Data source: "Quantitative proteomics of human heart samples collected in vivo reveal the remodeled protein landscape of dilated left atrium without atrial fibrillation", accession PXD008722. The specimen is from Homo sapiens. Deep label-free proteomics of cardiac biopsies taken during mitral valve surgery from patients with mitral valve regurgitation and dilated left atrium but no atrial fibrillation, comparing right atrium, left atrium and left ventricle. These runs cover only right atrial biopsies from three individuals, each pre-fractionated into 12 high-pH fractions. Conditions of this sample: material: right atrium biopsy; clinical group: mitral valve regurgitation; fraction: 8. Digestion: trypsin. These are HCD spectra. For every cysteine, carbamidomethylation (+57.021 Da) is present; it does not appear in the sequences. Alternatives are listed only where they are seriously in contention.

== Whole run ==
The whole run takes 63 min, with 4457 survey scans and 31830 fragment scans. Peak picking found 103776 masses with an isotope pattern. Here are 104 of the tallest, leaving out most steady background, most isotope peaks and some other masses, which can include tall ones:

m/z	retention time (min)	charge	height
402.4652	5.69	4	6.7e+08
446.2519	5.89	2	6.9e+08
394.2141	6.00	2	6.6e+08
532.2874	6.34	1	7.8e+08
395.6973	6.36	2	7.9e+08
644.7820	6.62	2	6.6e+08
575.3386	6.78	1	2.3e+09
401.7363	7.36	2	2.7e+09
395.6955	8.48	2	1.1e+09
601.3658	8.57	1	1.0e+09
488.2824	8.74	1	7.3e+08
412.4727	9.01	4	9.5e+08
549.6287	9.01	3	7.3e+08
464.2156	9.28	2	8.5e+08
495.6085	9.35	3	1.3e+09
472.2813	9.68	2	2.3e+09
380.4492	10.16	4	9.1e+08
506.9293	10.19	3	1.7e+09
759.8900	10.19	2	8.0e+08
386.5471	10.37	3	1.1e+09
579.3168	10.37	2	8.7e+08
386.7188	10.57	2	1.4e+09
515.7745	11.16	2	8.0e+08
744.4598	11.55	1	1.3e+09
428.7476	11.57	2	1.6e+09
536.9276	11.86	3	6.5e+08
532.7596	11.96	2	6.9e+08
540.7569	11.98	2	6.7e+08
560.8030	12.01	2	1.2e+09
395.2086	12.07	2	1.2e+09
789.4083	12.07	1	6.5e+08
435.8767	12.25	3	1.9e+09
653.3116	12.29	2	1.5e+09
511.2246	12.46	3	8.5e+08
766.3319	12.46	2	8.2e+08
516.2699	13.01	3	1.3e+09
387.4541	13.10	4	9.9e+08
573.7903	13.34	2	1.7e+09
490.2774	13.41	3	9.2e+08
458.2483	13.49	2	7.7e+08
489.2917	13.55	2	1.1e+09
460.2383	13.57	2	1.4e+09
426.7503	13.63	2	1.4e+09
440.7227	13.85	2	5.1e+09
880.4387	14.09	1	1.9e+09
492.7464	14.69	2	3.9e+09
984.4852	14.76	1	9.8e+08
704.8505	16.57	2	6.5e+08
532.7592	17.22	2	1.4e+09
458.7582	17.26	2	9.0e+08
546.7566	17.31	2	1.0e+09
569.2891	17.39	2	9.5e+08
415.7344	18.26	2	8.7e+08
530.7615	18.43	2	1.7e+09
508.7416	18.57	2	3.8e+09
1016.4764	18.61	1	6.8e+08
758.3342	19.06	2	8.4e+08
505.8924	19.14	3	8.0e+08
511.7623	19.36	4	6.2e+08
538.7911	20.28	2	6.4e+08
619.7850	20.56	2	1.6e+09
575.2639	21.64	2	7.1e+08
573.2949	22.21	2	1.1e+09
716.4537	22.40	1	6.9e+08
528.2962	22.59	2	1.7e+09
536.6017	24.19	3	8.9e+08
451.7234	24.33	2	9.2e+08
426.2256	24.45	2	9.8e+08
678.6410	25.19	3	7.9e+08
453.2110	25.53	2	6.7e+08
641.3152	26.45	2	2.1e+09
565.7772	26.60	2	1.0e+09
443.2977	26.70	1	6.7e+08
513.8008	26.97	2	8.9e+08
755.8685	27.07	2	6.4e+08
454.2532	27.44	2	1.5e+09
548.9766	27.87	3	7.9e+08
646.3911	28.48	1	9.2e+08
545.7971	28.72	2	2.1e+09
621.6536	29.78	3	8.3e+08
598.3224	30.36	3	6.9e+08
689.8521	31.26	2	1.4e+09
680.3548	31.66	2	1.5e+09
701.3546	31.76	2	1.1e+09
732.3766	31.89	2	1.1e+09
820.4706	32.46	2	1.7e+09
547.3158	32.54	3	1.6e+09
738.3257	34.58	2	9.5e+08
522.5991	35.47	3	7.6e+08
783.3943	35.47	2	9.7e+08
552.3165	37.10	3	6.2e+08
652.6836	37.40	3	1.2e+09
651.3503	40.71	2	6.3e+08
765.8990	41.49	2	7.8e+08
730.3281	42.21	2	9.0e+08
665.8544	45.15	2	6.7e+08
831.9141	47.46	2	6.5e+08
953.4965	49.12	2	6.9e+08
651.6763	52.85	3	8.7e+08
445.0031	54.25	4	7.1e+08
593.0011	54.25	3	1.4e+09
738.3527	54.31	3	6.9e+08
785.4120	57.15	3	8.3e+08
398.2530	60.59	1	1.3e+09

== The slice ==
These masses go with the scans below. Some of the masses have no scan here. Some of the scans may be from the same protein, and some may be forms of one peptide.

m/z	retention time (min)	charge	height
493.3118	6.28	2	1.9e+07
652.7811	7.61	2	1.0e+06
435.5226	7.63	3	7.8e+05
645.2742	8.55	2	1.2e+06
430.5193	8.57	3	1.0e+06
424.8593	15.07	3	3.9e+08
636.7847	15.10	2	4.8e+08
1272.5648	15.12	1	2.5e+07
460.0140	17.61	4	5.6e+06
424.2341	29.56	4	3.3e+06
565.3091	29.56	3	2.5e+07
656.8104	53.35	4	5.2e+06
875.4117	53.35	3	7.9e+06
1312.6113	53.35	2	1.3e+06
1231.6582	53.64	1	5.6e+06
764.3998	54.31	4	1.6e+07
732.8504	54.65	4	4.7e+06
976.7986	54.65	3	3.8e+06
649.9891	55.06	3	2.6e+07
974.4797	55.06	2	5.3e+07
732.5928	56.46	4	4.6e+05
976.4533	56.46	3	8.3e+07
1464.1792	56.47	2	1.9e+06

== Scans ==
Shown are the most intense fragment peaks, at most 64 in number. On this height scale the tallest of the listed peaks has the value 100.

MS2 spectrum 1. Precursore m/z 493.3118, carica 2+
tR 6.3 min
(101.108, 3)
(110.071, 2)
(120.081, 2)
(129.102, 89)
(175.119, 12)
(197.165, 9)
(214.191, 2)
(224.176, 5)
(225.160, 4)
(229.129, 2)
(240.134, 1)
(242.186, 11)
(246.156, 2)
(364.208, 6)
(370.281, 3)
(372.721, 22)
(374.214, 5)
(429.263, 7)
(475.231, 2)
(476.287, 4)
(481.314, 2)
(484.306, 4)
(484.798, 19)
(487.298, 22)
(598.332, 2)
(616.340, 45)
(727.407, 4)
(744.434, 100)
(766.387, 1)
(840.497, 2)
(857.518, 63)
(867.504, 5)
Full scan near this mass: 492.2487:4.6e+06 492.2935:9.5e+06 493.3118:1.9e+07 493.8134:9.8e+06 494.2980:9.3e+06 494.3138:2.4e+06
Identified fragments: a1 101.108, y1 175.119, a2 214.191, b2-H2O 224.176, b2-NH3 225.160, y2-NH3 229.129, b2 242.186, y2 246.156, y6-NH3++ 364.208, b3 370.281, y6++ 372.721, y3 374.214, y7++ 429.263, b4-H2O 481.314, precursor-H2O++ 484.306, precursor-NH3++ 484.798, y4 487.298, y5-H2O 598.332, y5 616.340, y6-NH3 727.407, y6 744.434, y7-NH3 840.497, y7 857.518
Assignment: KIKELQAR (possible, 50%) or KLKELQAR (possible, 50%)
Mass alone cannot separate the I and L versions.
From: Myosin-7 (MYH7, P12883) (or a close relative)

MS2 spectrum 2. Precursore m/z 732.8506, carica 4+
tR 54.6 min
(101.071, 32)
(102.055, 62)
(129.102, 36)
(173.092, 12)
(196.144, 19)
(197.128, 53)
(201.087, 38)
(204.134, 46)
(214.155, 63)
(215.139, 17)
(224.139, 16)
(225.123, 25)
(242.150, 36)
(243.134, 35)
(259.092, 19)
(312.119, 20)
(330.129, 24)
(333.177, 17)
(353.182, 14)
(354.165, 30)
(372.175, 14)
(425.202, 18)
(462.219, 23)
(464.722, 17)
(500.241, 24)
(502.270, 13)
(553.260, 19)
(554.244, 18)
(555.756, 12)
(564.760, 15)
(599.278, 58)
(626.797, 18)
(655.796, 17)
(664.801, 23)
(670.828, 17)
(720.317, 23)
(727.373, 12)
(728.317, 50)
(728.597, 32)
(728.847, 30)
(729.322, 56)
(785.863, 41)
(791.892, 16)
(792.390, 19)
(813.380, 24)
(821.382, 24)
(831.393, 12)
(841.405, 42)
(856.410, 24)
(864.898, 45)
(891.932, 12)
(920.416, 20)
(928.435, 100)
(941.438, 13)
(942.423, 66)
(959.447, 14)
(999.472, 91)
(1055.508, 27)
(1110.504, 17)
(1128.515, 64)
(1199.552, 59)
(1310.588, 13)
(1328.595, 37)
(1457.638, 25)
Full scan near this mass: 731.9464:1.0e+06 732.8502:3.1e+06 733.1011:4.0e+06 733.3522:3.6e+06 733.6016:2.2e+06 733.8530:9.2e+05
Identified fragments: a1 101.071, Imm-E 102.055, y1-H2O 129.102, int(EA-CO) 173.092, int(EA) 201.087, y2 204.134, a2 214.155, int(LE-CO) 215.139, b2-H2O 224.139, b2-NH3 225.123, b2 242.150, int(LE) 243.134, int(EE) 259.092, int(EAE-H2O) 312.119, int(EAE) 330.129, y3 333.177, b3-H2O 353.182, b3-NH3 354.165, int(LEE) 372.175, b4-NH3 425.202, y4 462.219, y8++ 464.722, y9++ 500.241, int(KMEL) 502.270, b5-H2O 553.260, b5-NH3 554.244, y10-H2O++ 555.756, y10++ 564.760, y5 599.278, y12-H2O++ 655.796, y12++ 664.801, b12-H2O++ 670.828, y13-H2O++ 720.317, b13-H2O++ 727.373, y6 728.317, precursor-NH3++++ 728.597, precursor-NH3++++ isotope 728.847, y13++ 729.322, y14++ 785.863, b14-H2O++ 791.892, b14-NH3++ 792.390, b7-NH3 813.380, y15++ 821.382, y7 841.405, b15-H2O++ 856.410, y16++ 864.898, b16-H2O++ 891.932, y17-NH3++ 920.416, y8 928.435, b8-H2O 941.438, b8-NH3 942.423, b8 959.447, y9 999.472, b9-NH3 1055.508, y10-H2O 1110.504, y10 1128.515, y11 1199.552, y12-H2O 1310.588, y12 1328.595, y13 1457.638
Assignment: QLEAEKMELQSALEEAEASLEHEEGK (confident, 99%)
From: Myosin-7 (MYH7, P12883)

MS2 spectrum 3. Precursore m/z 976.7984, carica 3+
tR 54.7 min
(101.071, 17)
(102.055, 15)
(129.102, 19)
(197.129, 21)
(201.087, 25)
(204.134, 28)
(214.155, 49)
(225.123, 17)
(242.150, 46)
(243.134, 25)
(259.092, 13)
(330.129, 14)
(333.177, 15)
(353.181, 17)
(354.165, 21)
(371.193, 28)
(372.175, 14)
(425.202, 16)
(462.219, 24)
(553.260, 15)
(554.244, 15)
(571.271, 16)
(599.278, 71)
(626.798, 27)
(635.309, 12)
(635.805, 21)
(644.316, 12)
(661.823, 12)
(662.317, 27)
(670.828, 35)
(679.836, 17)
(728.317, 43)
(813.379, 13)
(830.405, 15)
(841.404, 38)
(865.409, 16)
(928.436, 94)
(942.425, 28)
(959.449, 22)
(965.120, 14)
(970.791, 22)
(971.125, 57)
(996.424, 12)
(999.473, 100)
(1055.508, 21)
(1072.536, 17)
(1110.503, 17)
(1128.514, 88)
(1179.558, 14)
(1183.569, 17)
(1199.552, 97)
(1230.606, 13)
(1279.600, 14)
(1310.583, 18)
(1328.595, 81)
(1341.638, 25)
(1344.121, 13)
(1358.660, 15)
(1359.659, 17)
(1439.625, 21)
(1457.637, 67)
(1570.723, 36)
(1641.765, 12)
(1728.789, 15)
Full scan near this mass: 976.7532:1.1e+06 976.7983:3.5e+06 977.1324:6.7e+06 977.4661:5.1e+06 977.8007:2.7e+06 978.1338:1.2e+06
The same neutral mass as scan 2, at another charge and at about the same time. The peaks in common include that scan's y6, y7, y8, y9, y10, y11, y12 and y13.
Identified fragments: a1 101.071, Imm-E 102.055, y1-H2O 129.102, int(EA) 201.087, y2 204.134, a2 214.155, b2-NH3 225.123, b2 242.150, int(LE) 243.134, int(EE) 259.092, int(EAE) 330.129, y3 333.177, b3-H2O 353.181, b3-NH3 354.165, b3 371.193, int(LEE) 372.175, b4-NH3 425.202, y4 462.219, b5-H2O 553.260, b5-NH3 554.244, b5 571.271, y5 599.278, b11-H2O++ 635.309, b11-NH3++ 635.805, b11++ 644.316, b12-H2O++ 670.828, b12++ 679.836, y6 728.317, b7-NH3 813.379, b7 830.405, y7 841.404, y8 928.436, b8-NH3 942.425, b8 959.449, precursor-H2O+++ 970.791, precursor-NH3+++ 971.125, y9 999.473, b9-NH3 1055.508, b9 1072.536, y10-H2O 1110.503, y10 1128.514, y21++ 1179.558, b10-NH3 1183.569, y11 1199.552, y23++ 1279.600, y12-H2O 1310.583, y12 1328.595, b12-NH3 1341.638, y24++ 1344.121, b12 1358.660, b12 isotope 1359.659, y13-H2O 1439.625, y13 1457.637, y14 1570.723, y15 1641.765, y16 1728.789
Assignment: QLEAEKMELQSALEEAEASLEHEEGK (confident, 99%)
From: Myosin-7 (MYH7, P12883)

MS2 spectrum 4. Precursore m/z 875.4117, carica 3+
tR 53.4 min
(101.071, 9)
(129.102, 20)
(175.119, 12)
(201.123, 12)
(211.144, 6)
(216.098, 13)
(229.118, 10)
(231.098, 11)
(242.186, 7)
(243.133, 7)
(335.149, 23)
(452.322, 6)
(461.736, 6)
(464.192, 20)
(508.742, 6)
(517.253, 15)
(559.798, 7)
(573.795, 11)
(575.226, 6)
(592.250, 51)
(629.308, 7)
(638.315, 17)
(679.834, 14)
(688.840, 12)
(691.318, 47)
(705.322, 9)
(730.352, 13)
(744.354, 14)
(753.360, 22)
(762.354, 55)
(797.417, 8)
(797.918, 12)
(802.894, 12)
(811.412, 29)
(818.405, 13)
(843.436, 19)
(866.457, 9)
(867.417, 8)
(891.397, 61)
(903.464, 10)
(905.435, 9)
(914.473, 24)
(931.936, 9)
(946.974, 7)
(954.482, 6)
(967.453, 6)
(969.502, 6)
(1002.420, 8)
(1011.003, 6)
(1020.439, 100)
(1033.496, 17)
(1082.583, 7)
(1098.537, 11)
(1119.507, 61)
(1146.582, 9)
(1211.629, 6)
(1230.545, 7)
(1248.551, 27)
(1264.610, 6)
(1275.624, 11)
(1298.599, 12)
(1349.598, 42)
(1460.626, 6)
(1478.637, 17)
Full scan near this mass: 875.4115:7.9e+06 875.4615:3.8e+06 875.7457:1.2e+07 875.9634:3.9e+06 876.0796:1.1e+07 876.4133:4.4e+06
Identified fragments: Imm-Q 101.071, b2++ 129.102, y1 175.119, int(LS) 201.123, int(SQ) 216.098, int(DL) 229.118, int(Q[Deamidated]T) 231.098, int(LQ[Deamidated]) 243.133, y2 335.149, y3 464.192, b9-NH3++ 508.742, b9++ 517.253, b10++ 573.795, y4-NH3 575.226, y4 592.250, b11-H2O++ 629.308, b11++ 638.315, b12-H2O++ 679.834, b12++ 688.840, y5 691.318, b6 705.322, b13++ 753.360, y6 762.354, b14++ 802.894, b7 818.405, b15++ 867.417, y7 891.397, b8 905.435, b16++ 931.936, b17++ 967.453, b9-CH4SO 969.502, y8 1020.439, b9 1033.496, b10-CH4SO 1082.583, y9 1119.507, b10 1146.582, b11-CH4SO 1211.629, y10-H2O 1230.545, y10 1248.551, b11 1275.624, y11 1349.598, y12-H2O 1460.626, y12 1478.637
Assignment: KKM[Oxidation]DADLSQLQ[Deamidated]TEVEEAVQECR (confident, 99%)
From: Myosin-7 (MYH7, P12883)

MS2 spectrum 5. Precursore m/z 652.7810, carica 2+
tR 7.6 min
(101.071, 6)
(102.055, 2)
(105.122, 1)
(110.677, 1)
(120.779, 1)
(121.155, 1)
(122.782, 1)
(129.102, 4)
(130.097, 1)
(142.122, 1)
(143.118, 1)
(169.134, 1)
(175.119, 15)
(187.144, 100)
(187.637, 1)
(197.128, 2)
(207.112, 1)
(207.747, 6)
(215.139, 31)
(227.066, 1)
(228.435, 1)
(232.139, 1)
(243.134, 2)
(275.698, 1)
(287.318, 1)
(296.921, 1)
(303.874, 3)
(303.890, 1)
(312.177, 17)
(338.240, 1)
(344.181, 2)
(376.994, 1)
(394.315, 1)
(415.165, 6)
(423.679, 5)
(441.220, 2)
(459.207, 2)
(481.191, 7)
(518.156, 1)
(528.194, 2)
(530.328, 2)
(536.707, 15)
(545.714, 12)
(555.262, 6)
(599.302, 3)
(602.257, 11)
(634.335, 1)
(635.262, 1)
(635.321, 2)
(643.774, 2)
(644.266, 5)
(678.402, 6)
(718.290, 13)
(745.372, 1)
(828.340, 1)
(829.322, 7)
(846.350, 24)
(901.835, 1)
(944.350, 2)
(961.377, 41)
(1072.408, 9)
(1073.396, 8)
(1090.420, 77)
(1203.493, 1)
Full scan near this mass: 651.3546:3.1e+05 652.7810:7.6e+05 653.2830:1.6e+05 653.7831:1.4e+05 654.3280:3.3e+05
Identified fragments: Imm-Q 101.071, Imm-E 102.055, y1 175.119, a2 187.144, b2-H2O 197.128, b2 215.139, int(LE) 243.134, y2 312.177, b3 344.181, y6-NH3++ 415.165, y6++ 423.679, y3 441.220, b4 459.207, y7++ 481.191, y8-H2O++ 536.707, y8++ 545.714, y4 555.262, y9++ 602.257, precursor-H2O++ 643.774, precursor-NH3++ 644.266, y5 718.290, y6-H2O 828.340, y6-NH3 829.322, y6 846.350, y7-NH3 944.350, y7 961.377, y8-H2O 1072.408, y8-NH3 1073.396, y8 1090.420, y9 1203.493
Assignment: TLEDQM[Dioxidation]NEHR (probable, 90%)
From: Myosin-7 (MYH7, P12883)

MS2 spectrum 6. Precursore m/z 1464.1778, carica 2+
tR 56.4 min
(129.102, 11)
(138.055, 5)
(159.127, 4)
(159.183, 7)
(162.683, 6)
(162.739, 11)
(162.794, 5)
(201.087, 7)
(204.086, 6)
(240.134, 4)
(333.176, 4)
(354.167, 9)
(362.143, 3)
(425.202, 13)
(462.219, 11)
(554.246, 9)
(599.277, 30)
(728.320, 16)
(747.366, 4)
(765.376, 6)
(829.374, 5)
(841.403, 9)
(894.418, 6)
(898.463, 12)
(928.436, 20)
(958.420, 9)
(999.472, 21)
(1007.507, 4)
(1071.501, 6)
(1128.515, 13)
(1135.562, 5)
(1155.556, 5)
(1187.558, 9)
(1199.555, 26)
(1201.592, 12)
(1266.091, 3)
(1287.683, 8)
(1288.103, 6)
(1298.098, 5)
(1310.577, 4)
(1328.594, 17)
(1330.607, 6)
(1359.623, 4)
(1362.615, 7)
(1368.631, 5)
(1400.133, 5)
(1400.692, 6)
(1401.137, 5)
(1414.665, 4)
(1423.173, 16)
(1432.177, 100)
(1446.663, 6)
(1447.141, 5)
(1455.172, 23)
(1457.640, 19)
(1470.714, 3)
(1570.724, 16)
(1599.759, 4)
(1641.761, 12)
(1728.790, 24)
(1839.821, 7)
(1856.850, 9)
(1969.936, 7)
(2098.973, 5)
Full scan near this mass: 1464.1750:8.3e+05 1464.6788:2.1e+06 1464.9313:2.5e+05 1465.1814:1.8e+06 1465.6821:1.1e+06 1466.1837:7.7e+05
Compared with scan 2, this peptide measures about 1.03 Da lighter. The peaks in common include that scan's y5, y6, y7, y8, y9, y10, y12 and y13. Moved by the same mass: that scan's b8 to 958.420.
Identified fragments: y1-H2O 129.102, int(EA) 201.087, y3 333.176, b3 354.167, b4 425.202, y4 462.219, b5 554.246, y5 599.277, y6 728.320, b7-CH4SO 765.376, b7 829.374, y7 841.403, b8-CH4SO 894.418, y8 928.436, b8 958.420, y9 999.472, b9-CH4SO 1007.507, b9 1071.501, y10 1128.515, b10-CH4SO 1135.562, y21-CH4SO++ 1155.556, y21++ 1187.558, b10 1199.555, b23++ 1298.098, y12-H2O 1310.577, y12 1328.594, b24++ 1362.615, precursor-CH4SO++ 1432.177, precursor-H2O++ 1455.172, y13 1457.640, b13 1470.714, y14 1570.724, b14 1599.759, y15 1641.761, b15 1728.790, y17-NH3 1839.821, y17 1856.850, y18 1969.936, y19 2098.973
Assignment: [Gln->pyro-Glu]-QLEAEKM[Oxidation]ELQSALEEAEASLEHEEGK (confident, 99%)
From: Myosin-7 (MYH7, P12883)

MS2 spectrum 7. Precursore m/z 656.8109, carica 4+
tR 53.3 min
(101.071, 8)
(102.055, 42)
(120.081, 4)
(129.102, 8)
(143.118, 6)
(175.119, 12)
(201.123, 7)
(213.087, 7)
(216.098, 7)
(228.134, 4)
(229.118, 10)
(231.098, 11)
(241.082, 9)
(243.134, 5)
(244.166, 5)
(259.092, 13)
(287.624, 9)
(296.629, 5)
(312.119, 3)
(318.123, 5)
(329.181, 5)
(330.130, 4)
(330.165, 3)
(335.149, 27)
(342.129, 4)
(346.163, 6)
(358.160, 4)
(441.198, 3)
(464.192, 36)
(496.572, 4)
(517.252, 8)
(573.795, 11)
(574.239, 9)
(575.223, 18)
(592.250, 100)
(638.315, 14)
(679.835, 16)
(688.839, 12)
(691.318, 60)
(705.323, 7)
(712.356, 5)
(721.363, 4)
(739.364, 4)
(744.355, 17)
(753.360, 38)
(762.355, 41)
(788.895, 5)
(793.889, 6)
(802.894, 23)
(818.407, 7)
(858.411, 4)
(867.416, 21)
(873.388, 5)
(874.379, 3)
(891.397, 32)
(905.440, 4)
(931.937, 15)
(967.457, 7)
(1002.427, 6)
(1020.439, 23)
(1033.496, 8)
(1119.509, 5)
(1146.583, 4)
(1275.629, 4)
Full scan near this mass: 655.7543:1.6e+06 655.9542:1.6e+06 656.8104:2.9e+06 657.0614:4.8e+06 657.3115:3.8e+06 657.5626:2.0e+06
The same neutral mass as scan 4, in a different charge state and at about the same time. Shared peaks include that scan's y2, y3, y4, y5, y6, y7, y8 and y9.
Identified fragments: Imm-Q 101.071, Imm-E 102.055, b2++ 129.102, y1 175.119, int(LS) 201.123, int(Q[Deamidated]T-H2O) 213.087, int(SQ) 216.098, int(VQ) 228.134, int(DL) 229.118, int(Q[Deamidated]T) 231.098, int(EE-H2O) 241.082, int(LQ[Deamidated]) 243.134, int(EE) 259.092, y4-H2O++ 287.624, y4++ 296.629, int(EEA-H2O) 312.119, y2-NH3 318.123, int(LSQ) 329.181, int(EEA) 330.130, int(TEV) 330.165, y2 335.149, y5++ 346.163, int(EVE) 358.160, y3 464.192, b9++ 517.252, b10++ 573.795, y4-H2O 574.239, y4-NH3 575.223, y4 592.250, b11++ 638.315, b12-H2O++ 679.835, b12++ 688.839, y5 691.318, b6 705.323, b13++ 753.360, y6 762.355, b14-H2O++ 793.889, b14++ 802.894, b7 818.407, b15-H2O++ 858.411, b15++ 867.416, y7-H2O 873.388, y7-NH3 874.379, y7 891.397, b8 905.440, b16++ 931.937, b17++ 967.457, y8-H2O 1002.427, y8 1020.439, b9 1033.496, y9 1119.509, b10 1146.583, b11 1275.629
Assignment: KKM[Oxidation]DADLSQLQ[Deamidated]TEVEEAVQECR (confident, 99%)
From: Myosin-7 (MYH7, P12883)

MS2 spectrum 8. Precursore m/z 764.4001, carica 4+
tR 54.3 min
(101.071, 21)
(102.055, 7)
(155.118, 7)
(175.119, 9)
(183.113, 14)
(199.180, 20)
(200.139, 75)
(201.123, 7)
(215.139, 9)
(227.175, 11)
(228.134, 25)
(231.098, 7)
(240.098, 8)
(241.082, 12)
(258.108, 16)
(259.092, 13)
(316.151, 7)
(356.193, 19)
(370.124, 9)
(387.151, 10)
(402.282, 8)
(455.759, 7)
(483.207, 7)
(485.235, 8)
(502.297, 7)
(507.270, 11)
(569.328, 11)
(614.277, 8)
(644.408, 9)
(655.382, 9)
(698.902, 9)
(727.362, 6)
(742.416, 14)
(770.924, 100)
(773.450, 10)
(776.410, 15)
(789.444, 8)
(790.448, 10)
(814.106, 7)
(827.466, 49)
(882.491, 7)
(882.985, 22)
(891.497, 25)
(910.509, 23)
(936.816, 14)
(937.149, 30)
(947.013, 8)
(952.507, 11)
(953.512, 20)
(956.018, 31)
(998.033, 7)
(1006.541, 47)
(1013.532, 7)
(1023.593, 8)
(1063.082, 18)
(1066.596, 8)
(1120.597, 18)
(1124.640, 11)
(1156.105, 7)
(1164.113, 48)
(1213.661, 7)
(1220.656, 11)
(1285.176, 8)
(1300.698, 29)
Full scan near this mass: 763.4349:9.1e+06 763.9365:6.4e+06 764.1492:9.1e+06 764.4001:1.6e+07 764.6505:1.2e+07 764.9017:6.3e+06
Identified fragments: Imm-Q 101.071, Imm-E 102.055, y1 175.119, int(IS-H2O) 183.113, a2 200.139, int(IS) 201.123, int(LT) 215.139, b2 228.134, int(TE) 231.098, int(QE-H2O) 240.098, int(EE-H2O) 241.082, int(QE) 258.108, int(EE) 259.092, int(ISD) 316.151, b3 356.193, int(QEE) 387.151, y3 402.282, y7++ 455.759, b4 485.235, b5 614.277, y5 644.408, y11++ 655.382, y12++ 698.902, b6 727.362, y13++ 742.416, y14++ 770.924, y6 773.450, y21+++ 776.410, y22+++ 814.106, y15++ 827.466, y16-H2O++ 882.491, y16-NH3++ 882.985, y16++ 891.497, y7 910.509, y17-H2O++ 947.013, y17++ 956.018, y18-NH3++ 998.033, y18++ 1006.541, y8 1023.593, y19++ 1063.082, y20++ 1120.597, y9 1124.640, y21++ 1164.113, y22++ 1220.656, y23++ 1285.176
Assignment: NLQEEISDLTEQLGSSGKTIHELEKVR selected as M+1 (confident, 99%)
From: Myosin-7 (MYH7, P12883)

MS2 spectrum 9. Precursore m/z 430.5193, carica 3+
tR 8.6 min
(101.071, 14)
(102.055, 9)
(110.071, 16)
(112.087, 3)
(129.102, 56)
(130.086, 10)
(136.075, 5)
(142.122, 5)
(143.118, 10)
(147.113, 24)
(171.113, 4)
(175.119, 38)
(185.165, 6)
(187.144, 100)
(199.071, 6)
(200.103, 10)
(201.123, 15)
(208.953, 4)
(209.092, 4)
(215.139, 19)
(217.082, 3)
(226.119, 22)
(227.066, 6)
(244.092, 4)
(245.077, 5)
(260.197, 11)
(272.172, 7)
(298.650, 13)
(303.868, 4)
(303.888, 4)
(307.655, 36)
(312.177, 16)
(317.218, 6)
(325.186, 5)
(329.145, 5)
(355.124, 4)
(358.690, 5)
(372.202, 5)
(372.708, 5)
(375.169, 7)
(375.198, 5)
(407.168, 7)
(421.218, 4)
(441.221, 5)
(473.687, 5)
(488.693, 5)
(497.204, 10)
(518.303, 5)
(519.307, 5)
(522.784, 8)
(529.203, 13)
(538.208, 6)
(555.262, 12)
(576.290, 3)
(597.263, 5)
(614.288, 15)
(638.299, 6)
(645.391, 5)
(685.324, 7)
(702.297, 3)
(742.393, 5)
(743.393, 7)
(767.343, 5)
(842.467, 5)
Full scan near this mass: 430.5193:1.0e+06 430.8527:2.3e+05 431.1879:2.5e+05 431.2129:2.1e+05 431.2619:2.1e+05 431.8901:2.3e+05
Compared with scan 5, this peptide measures about 15.01 Da lighter. Shared peaks include that scan's b2, y1, y2, y3 and y4. Shifted by that mass, divided by the ion's charge: scan 5's y7++ to 473.687, y8++ to 538.208.
Identified fragments: Imm-E 102.055, Imm-H 110.071, Imm-R-NH3 112.087, y1 175.119, a2 187.144, b2 215.139, y2 312.177, y6-H2O++ 407.168, y3 441.221, y7++ 473.687, y8-H2O++ 529.203, y8++ 538.208, y4 555.262, y5-CH4SO 638.299, y5 702.297, y6-CH4SO 767.343
Assignment: TLEDQ[Deamidated]M[Oxidation]NEHR (probable, 95%)
From: Myosin-7 (MYH7, P12883)

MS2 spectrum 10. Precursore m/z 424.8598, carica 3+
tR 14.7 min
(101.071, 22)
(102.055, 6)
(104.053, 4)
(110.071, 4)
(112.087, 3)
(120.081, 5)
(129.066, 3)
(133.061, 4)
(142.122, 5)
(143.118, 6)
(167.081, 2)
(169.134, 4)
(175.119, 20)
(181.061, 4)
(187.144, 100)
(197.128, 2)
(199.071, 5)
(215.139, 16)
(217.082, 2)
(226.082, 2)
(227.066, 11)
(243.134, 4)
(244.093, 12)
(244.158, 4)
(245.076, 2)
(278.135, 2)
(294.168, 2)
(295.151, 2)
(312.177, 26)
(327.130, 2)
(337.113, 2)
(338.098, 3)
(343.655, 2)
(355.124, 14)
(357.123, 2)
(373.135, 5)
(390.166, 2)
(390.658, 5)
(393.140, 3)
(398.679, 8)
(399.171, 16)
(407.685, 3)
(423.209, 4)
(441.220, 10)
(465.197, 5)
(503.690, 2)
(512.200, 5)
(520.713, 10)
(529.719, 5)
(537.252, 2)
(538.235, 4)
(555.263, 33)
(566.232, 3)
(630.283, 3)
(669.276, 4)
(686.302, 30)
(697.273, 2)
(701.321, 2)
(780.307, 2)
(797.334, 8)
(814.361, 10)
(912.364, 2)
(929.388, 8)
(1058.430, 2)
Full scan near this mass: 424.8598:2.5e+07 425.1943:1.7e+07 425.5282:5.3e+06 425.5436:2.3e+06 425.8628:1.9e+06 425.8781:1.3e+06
Relative to scan 5, this peptide measures about 31.99 Da lighter. The peaks in common include scan 5's b2, y1, y2, y3 and y4. Moved by the same mass, divided by the ion's charge: scan 5's y5 to 686.302, y6 to 814.361, y6++ to 407.685, y7 to 929.388, y7++ to 465.197.
Identified fragments: Imm-Q 101.071, Imm-E 102.055, Imm-M 104.053, Imm-H 110.071, Imm-R-NH3 112.087, y1 175.119, a2 187.144, b2-H2O 197.128, b2 215.139, int(ED-CO) 217.082, int(ED-H2O) 227.066, int(LE) 243.134, int(DQ) 244.093, int(ED) 245.076, y4++ 278.135, y2-H2O 294.168, y2-NH3 295.151, y2 312.177, y5++ 343.655, int(EDQ-H2O) 355.124, int(EDQ) 373.135, y6-H2O++ 398.679, y6-NH3++ 399.171, y6++ 407.685, y3-H2O 423.209, y3 441.220, y7++ 465.197, y8-H2O++ 520.713, y8++ 529.719, y4-H2O 537.252, y4-NH3 538.235, y4 555.263, y5-NH3 669.276, y5 686.302, y6-NH3 797.334, y6 814.361, y7-NH3 912.364, y7 929.388, y8 1058.430
Assignment: TLEDQMNEHR (confident, 99%)
From: Myosin-7 (MYH7, P12883)

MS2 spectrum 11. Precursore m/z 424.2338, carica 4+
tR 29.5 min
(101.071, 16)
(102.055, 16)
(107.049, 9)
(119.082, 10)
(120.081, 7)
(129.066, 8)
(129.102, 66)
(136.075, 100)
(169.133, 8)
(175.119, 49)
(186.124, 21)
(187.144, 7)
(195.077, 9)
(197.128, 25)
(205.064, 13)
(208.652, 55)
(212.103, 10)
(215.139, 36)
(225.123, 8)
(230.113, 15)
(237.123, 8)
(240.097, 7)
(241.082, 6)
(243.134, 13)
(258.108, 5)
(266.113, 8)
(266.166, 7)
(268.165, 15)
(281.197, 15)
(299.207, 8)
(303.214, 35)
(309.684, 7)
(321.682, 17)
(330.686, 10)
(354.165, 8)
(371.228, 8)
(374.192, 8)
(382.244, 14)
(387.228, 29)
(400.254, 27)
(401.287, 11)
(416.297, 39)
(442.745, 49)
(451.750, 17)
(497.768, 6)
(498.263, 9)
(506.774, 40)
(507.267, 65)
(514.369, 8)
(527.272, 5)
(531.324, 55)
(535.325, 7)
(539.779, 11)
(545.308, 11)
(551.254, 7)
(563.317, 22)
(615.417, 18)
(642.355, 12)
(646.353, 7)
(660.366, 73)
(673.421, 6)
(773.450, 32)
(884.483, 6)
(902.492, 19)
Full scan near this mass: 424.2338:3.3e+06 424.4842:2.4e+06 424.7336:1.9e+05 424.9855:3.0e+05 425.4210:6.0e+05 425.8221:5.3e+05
Identified fragments: Imm-Q 101.071, Imm-E 102.055, Imm-Y 136.075, y1 175.119, b2 186.124, int(LT-CO) 187.144, int(LT-H2O) 197.128, y3++ 208.652, int(TQ-H2O) 212.103, int(LT) 215.139, int(TQ) 230.113, int(Q[Deamidated]L) 243.134, int(QQ[Deamidated]) 258.108, y4++ 266.166, b3-H2O 281.197, b3 299.207, y2 303.214, y5-H2O++ 321.682, y5++ 330.686, b4-H2O 382.244, y6++ 387.228, b4 400.254, y3 416.297, y7-H2O++ 442.745, y7++ 451.750, y8-H2O++ 506.774, b13+++ 507.267, y4 531.324, a5 535.325, b5-H2O 545.308, b5 563.317, y5-H2O 642.355, b6-H2O 646.353, y5 660.366, y6 773.450, y7-H2O 884.483, y7 902.492
Assignment: GKLTYTQQ[Deamidated]LEDLKR (confident, 98%)
From: Myosin-7 (MYH7, P12883)

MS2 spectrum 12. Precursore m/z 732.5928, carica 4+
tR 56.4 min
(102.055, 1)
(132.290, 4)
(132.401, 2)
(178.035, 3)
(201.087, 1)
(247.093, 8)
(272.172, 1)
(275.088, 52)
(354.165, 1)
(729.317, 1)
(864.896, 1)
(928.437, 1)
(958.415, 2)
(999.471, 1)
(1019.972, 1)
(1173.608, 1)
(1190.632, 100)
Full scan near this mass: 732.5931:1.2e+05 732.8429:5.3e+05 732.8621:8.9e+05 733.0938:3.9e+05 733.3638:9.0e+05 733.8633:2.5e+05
The same neutral mass as scan 6, at another charge and at about the same time. Recurring here: that scan's b3, b8, y8 and y9.
Identified fragments: Imm-E 102.055, b3 354.165, y13++ 729.317, b15++ 864.896, y8 928.437, b8 958.415, y9 999.471
Assignment: [Gln->pyro-Glu]-QLEAEKM[Oxidation]ELQSALEEAEASLEHEEGK (possible, 60%) or none of these (possible, 40%)
From: Myosin-7 (MYH7, P12883), if the peptide is right

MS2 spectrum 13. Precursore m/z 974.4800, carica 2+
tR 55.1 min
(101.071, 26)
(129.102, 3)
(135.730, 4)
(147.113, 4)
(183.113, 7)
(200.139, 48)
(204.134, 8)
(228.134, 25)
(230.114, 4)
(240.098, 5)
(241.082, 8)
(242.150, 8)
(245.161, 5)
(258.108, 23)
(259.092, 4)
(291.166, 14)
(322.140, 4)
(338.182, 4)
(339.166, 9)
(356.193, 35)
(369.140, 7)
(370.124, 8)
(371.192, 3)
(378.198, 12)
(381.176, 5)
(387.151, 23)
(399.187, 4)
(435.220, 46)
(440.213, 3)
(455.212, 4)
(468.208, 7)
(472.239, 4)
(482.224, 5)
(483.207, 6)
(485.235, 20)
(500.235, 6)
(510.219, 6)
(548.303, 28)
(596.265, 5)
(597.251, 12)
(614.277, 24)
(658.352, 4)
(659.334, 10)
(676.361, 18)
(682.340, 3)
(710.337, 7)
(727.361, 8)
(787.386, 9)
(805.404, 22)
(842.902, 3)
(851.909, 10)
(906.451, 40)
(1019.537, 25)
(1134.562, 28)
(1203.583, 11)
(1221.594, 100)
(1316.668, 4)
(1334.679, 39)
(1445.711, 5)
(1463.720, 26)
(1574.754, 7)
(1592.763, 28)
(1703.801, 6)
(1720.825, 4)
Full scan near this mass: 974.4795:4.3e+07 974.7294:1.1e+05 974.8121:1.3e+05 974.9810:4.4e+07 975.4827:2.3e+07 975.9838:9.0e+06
Identified fragments: Imm-Q 101.071, y1-H2O 129.102, y1 147.113, a2 200.139, y2 204.134, b2 228.134, int(QE-CO) 230.114, int(QE-H2O) 240.098, int(EE-H2O) 241.082, int(LQ) 242.150, int(QE) 258.108, int(EE) 259.092, y3 291.166, b3-H2O 338.182, b3-NH3 339.166, b3 356.193, int(QEE-H2O) 369.140, int(LQE) 371.192, y4 378.198, int(QEE) 387.151, y5 435.220, b4-NH3 468.208, int(LTEQ) 472.239, b4 485.235, int(LQEE) 500.235, y6 548.303, b5-H2O 596.265, b5-NH3 597.251, b5 614.277, y7-H2O 658.352, y7-NH3 659.334, y7 676.361, b6-NH3 710.337, b6 727.361, y8-H2O 787.386, y8 805.404, y16-H2O++ 851.909, y9 906.451, y10 1019.537, y11 1134.562, y12-H2O 1203.583, y12 1221.594, y13-H2O 1316.668, y13 1334.679, y14-H2O 1445.711, y14 1463.720, y15-H2O 1574.754, y15 1592.763, y16-NH3 1703.801, y16 1720.825
Assignment: NLQEEISDLTEQLGSSGK (confident, 99%)
From: Myosin-7 (MYH7, P12883)

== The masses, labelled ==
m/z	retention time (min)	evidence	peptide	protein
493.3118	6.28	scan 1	KIKELQAR (I or L uncertain)	MYH7 (or a close relative)
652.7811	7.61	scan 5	TLEDQM[Dioxidation]NEHR	MYH7
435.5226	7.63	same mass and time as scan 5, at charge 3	TLEDQM[Dioxidation]NEHR	MYH7
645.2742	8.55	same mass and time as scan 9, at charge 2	TLEDQ[Deamidated]M[Oxidation]NEHR	MYH7
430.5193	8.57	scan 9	TLEDQ[Deamidated]M[Oxidation]NEHR	MYH7
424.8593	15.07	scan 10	TLEDQMNEHR	MYH7
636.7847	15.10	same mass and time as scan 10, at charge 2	TLEDQMNEHR	MYH7
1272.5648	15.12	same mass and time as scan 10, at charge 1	TLEDQMNEHR	MYH7
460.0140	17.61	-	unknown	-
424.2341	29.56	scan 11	GKLTYTQQ[Deamidated]LEDLKR	MYH7
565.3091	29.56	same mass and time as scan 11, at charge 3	GKLTYTQQ[Deamidated]LEDLKR	MYH7
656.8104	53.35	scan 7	KKM[Oxidation]DADLSQLQ[Deamidated]TEVEEAVQECR	MYH7
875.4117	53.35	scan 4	KKM[Oxidation]DADLSQLQ[Deamidated]TEVEEAVQECR	MYH7
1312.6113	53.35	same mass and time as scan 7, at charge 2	KKM[Oxidation]DADLSQLQ[Deamidated]TEVEEAVQECR	MYH7
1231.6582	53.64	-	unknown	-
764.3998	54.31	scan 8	NLQEEISDLTEQLGSSGKTIHELEKVR selected as M+1	MYH7
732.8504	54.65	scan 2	QLEAEKMELQSALEEAEASLEHEEGK	MYH7
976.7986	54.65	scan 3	QLEAEKMELQSALEEAEASLEHEEGK	MYH7
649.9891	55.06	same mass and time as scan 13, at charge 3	NLQEEISDLTEQLGSSGK	MYH7
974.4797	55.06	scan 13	NLQEEISDLTEQLGSSGK	MYH7
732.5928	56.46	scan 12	[Gln->pyro-Glu]-QLEAEKM[Oxidation]ELQSALEEAEASLEHEEGK (uncertain)	MYH7, if the peptide is right
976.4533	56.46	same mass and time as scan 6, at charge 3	[Gln->pyro-Glu]-QLEAEKM[Oxidation]ELQSALEEAEASLEHEEGK	MYH7
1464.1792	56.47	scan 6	[Gln->pyro-Glu]-QLEAEKM[Oxidation]ELQSALEEAEASLEHEEGK	MYH7

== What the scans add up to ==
- Scans 1, 2, 3, 4, 5, 6, 7, 8, 9, 10, 11 and 13: 7 peptides of Myosin-7 (MYH7, P12883). These scans cover residues 1107-1114, 1251-1260, 1304-1317, 1504-1530, 1532-1557 and 1728-1749 of its 1935 residues. 1 of the peptides could also come from a close relative. Scan 12 may belong here too.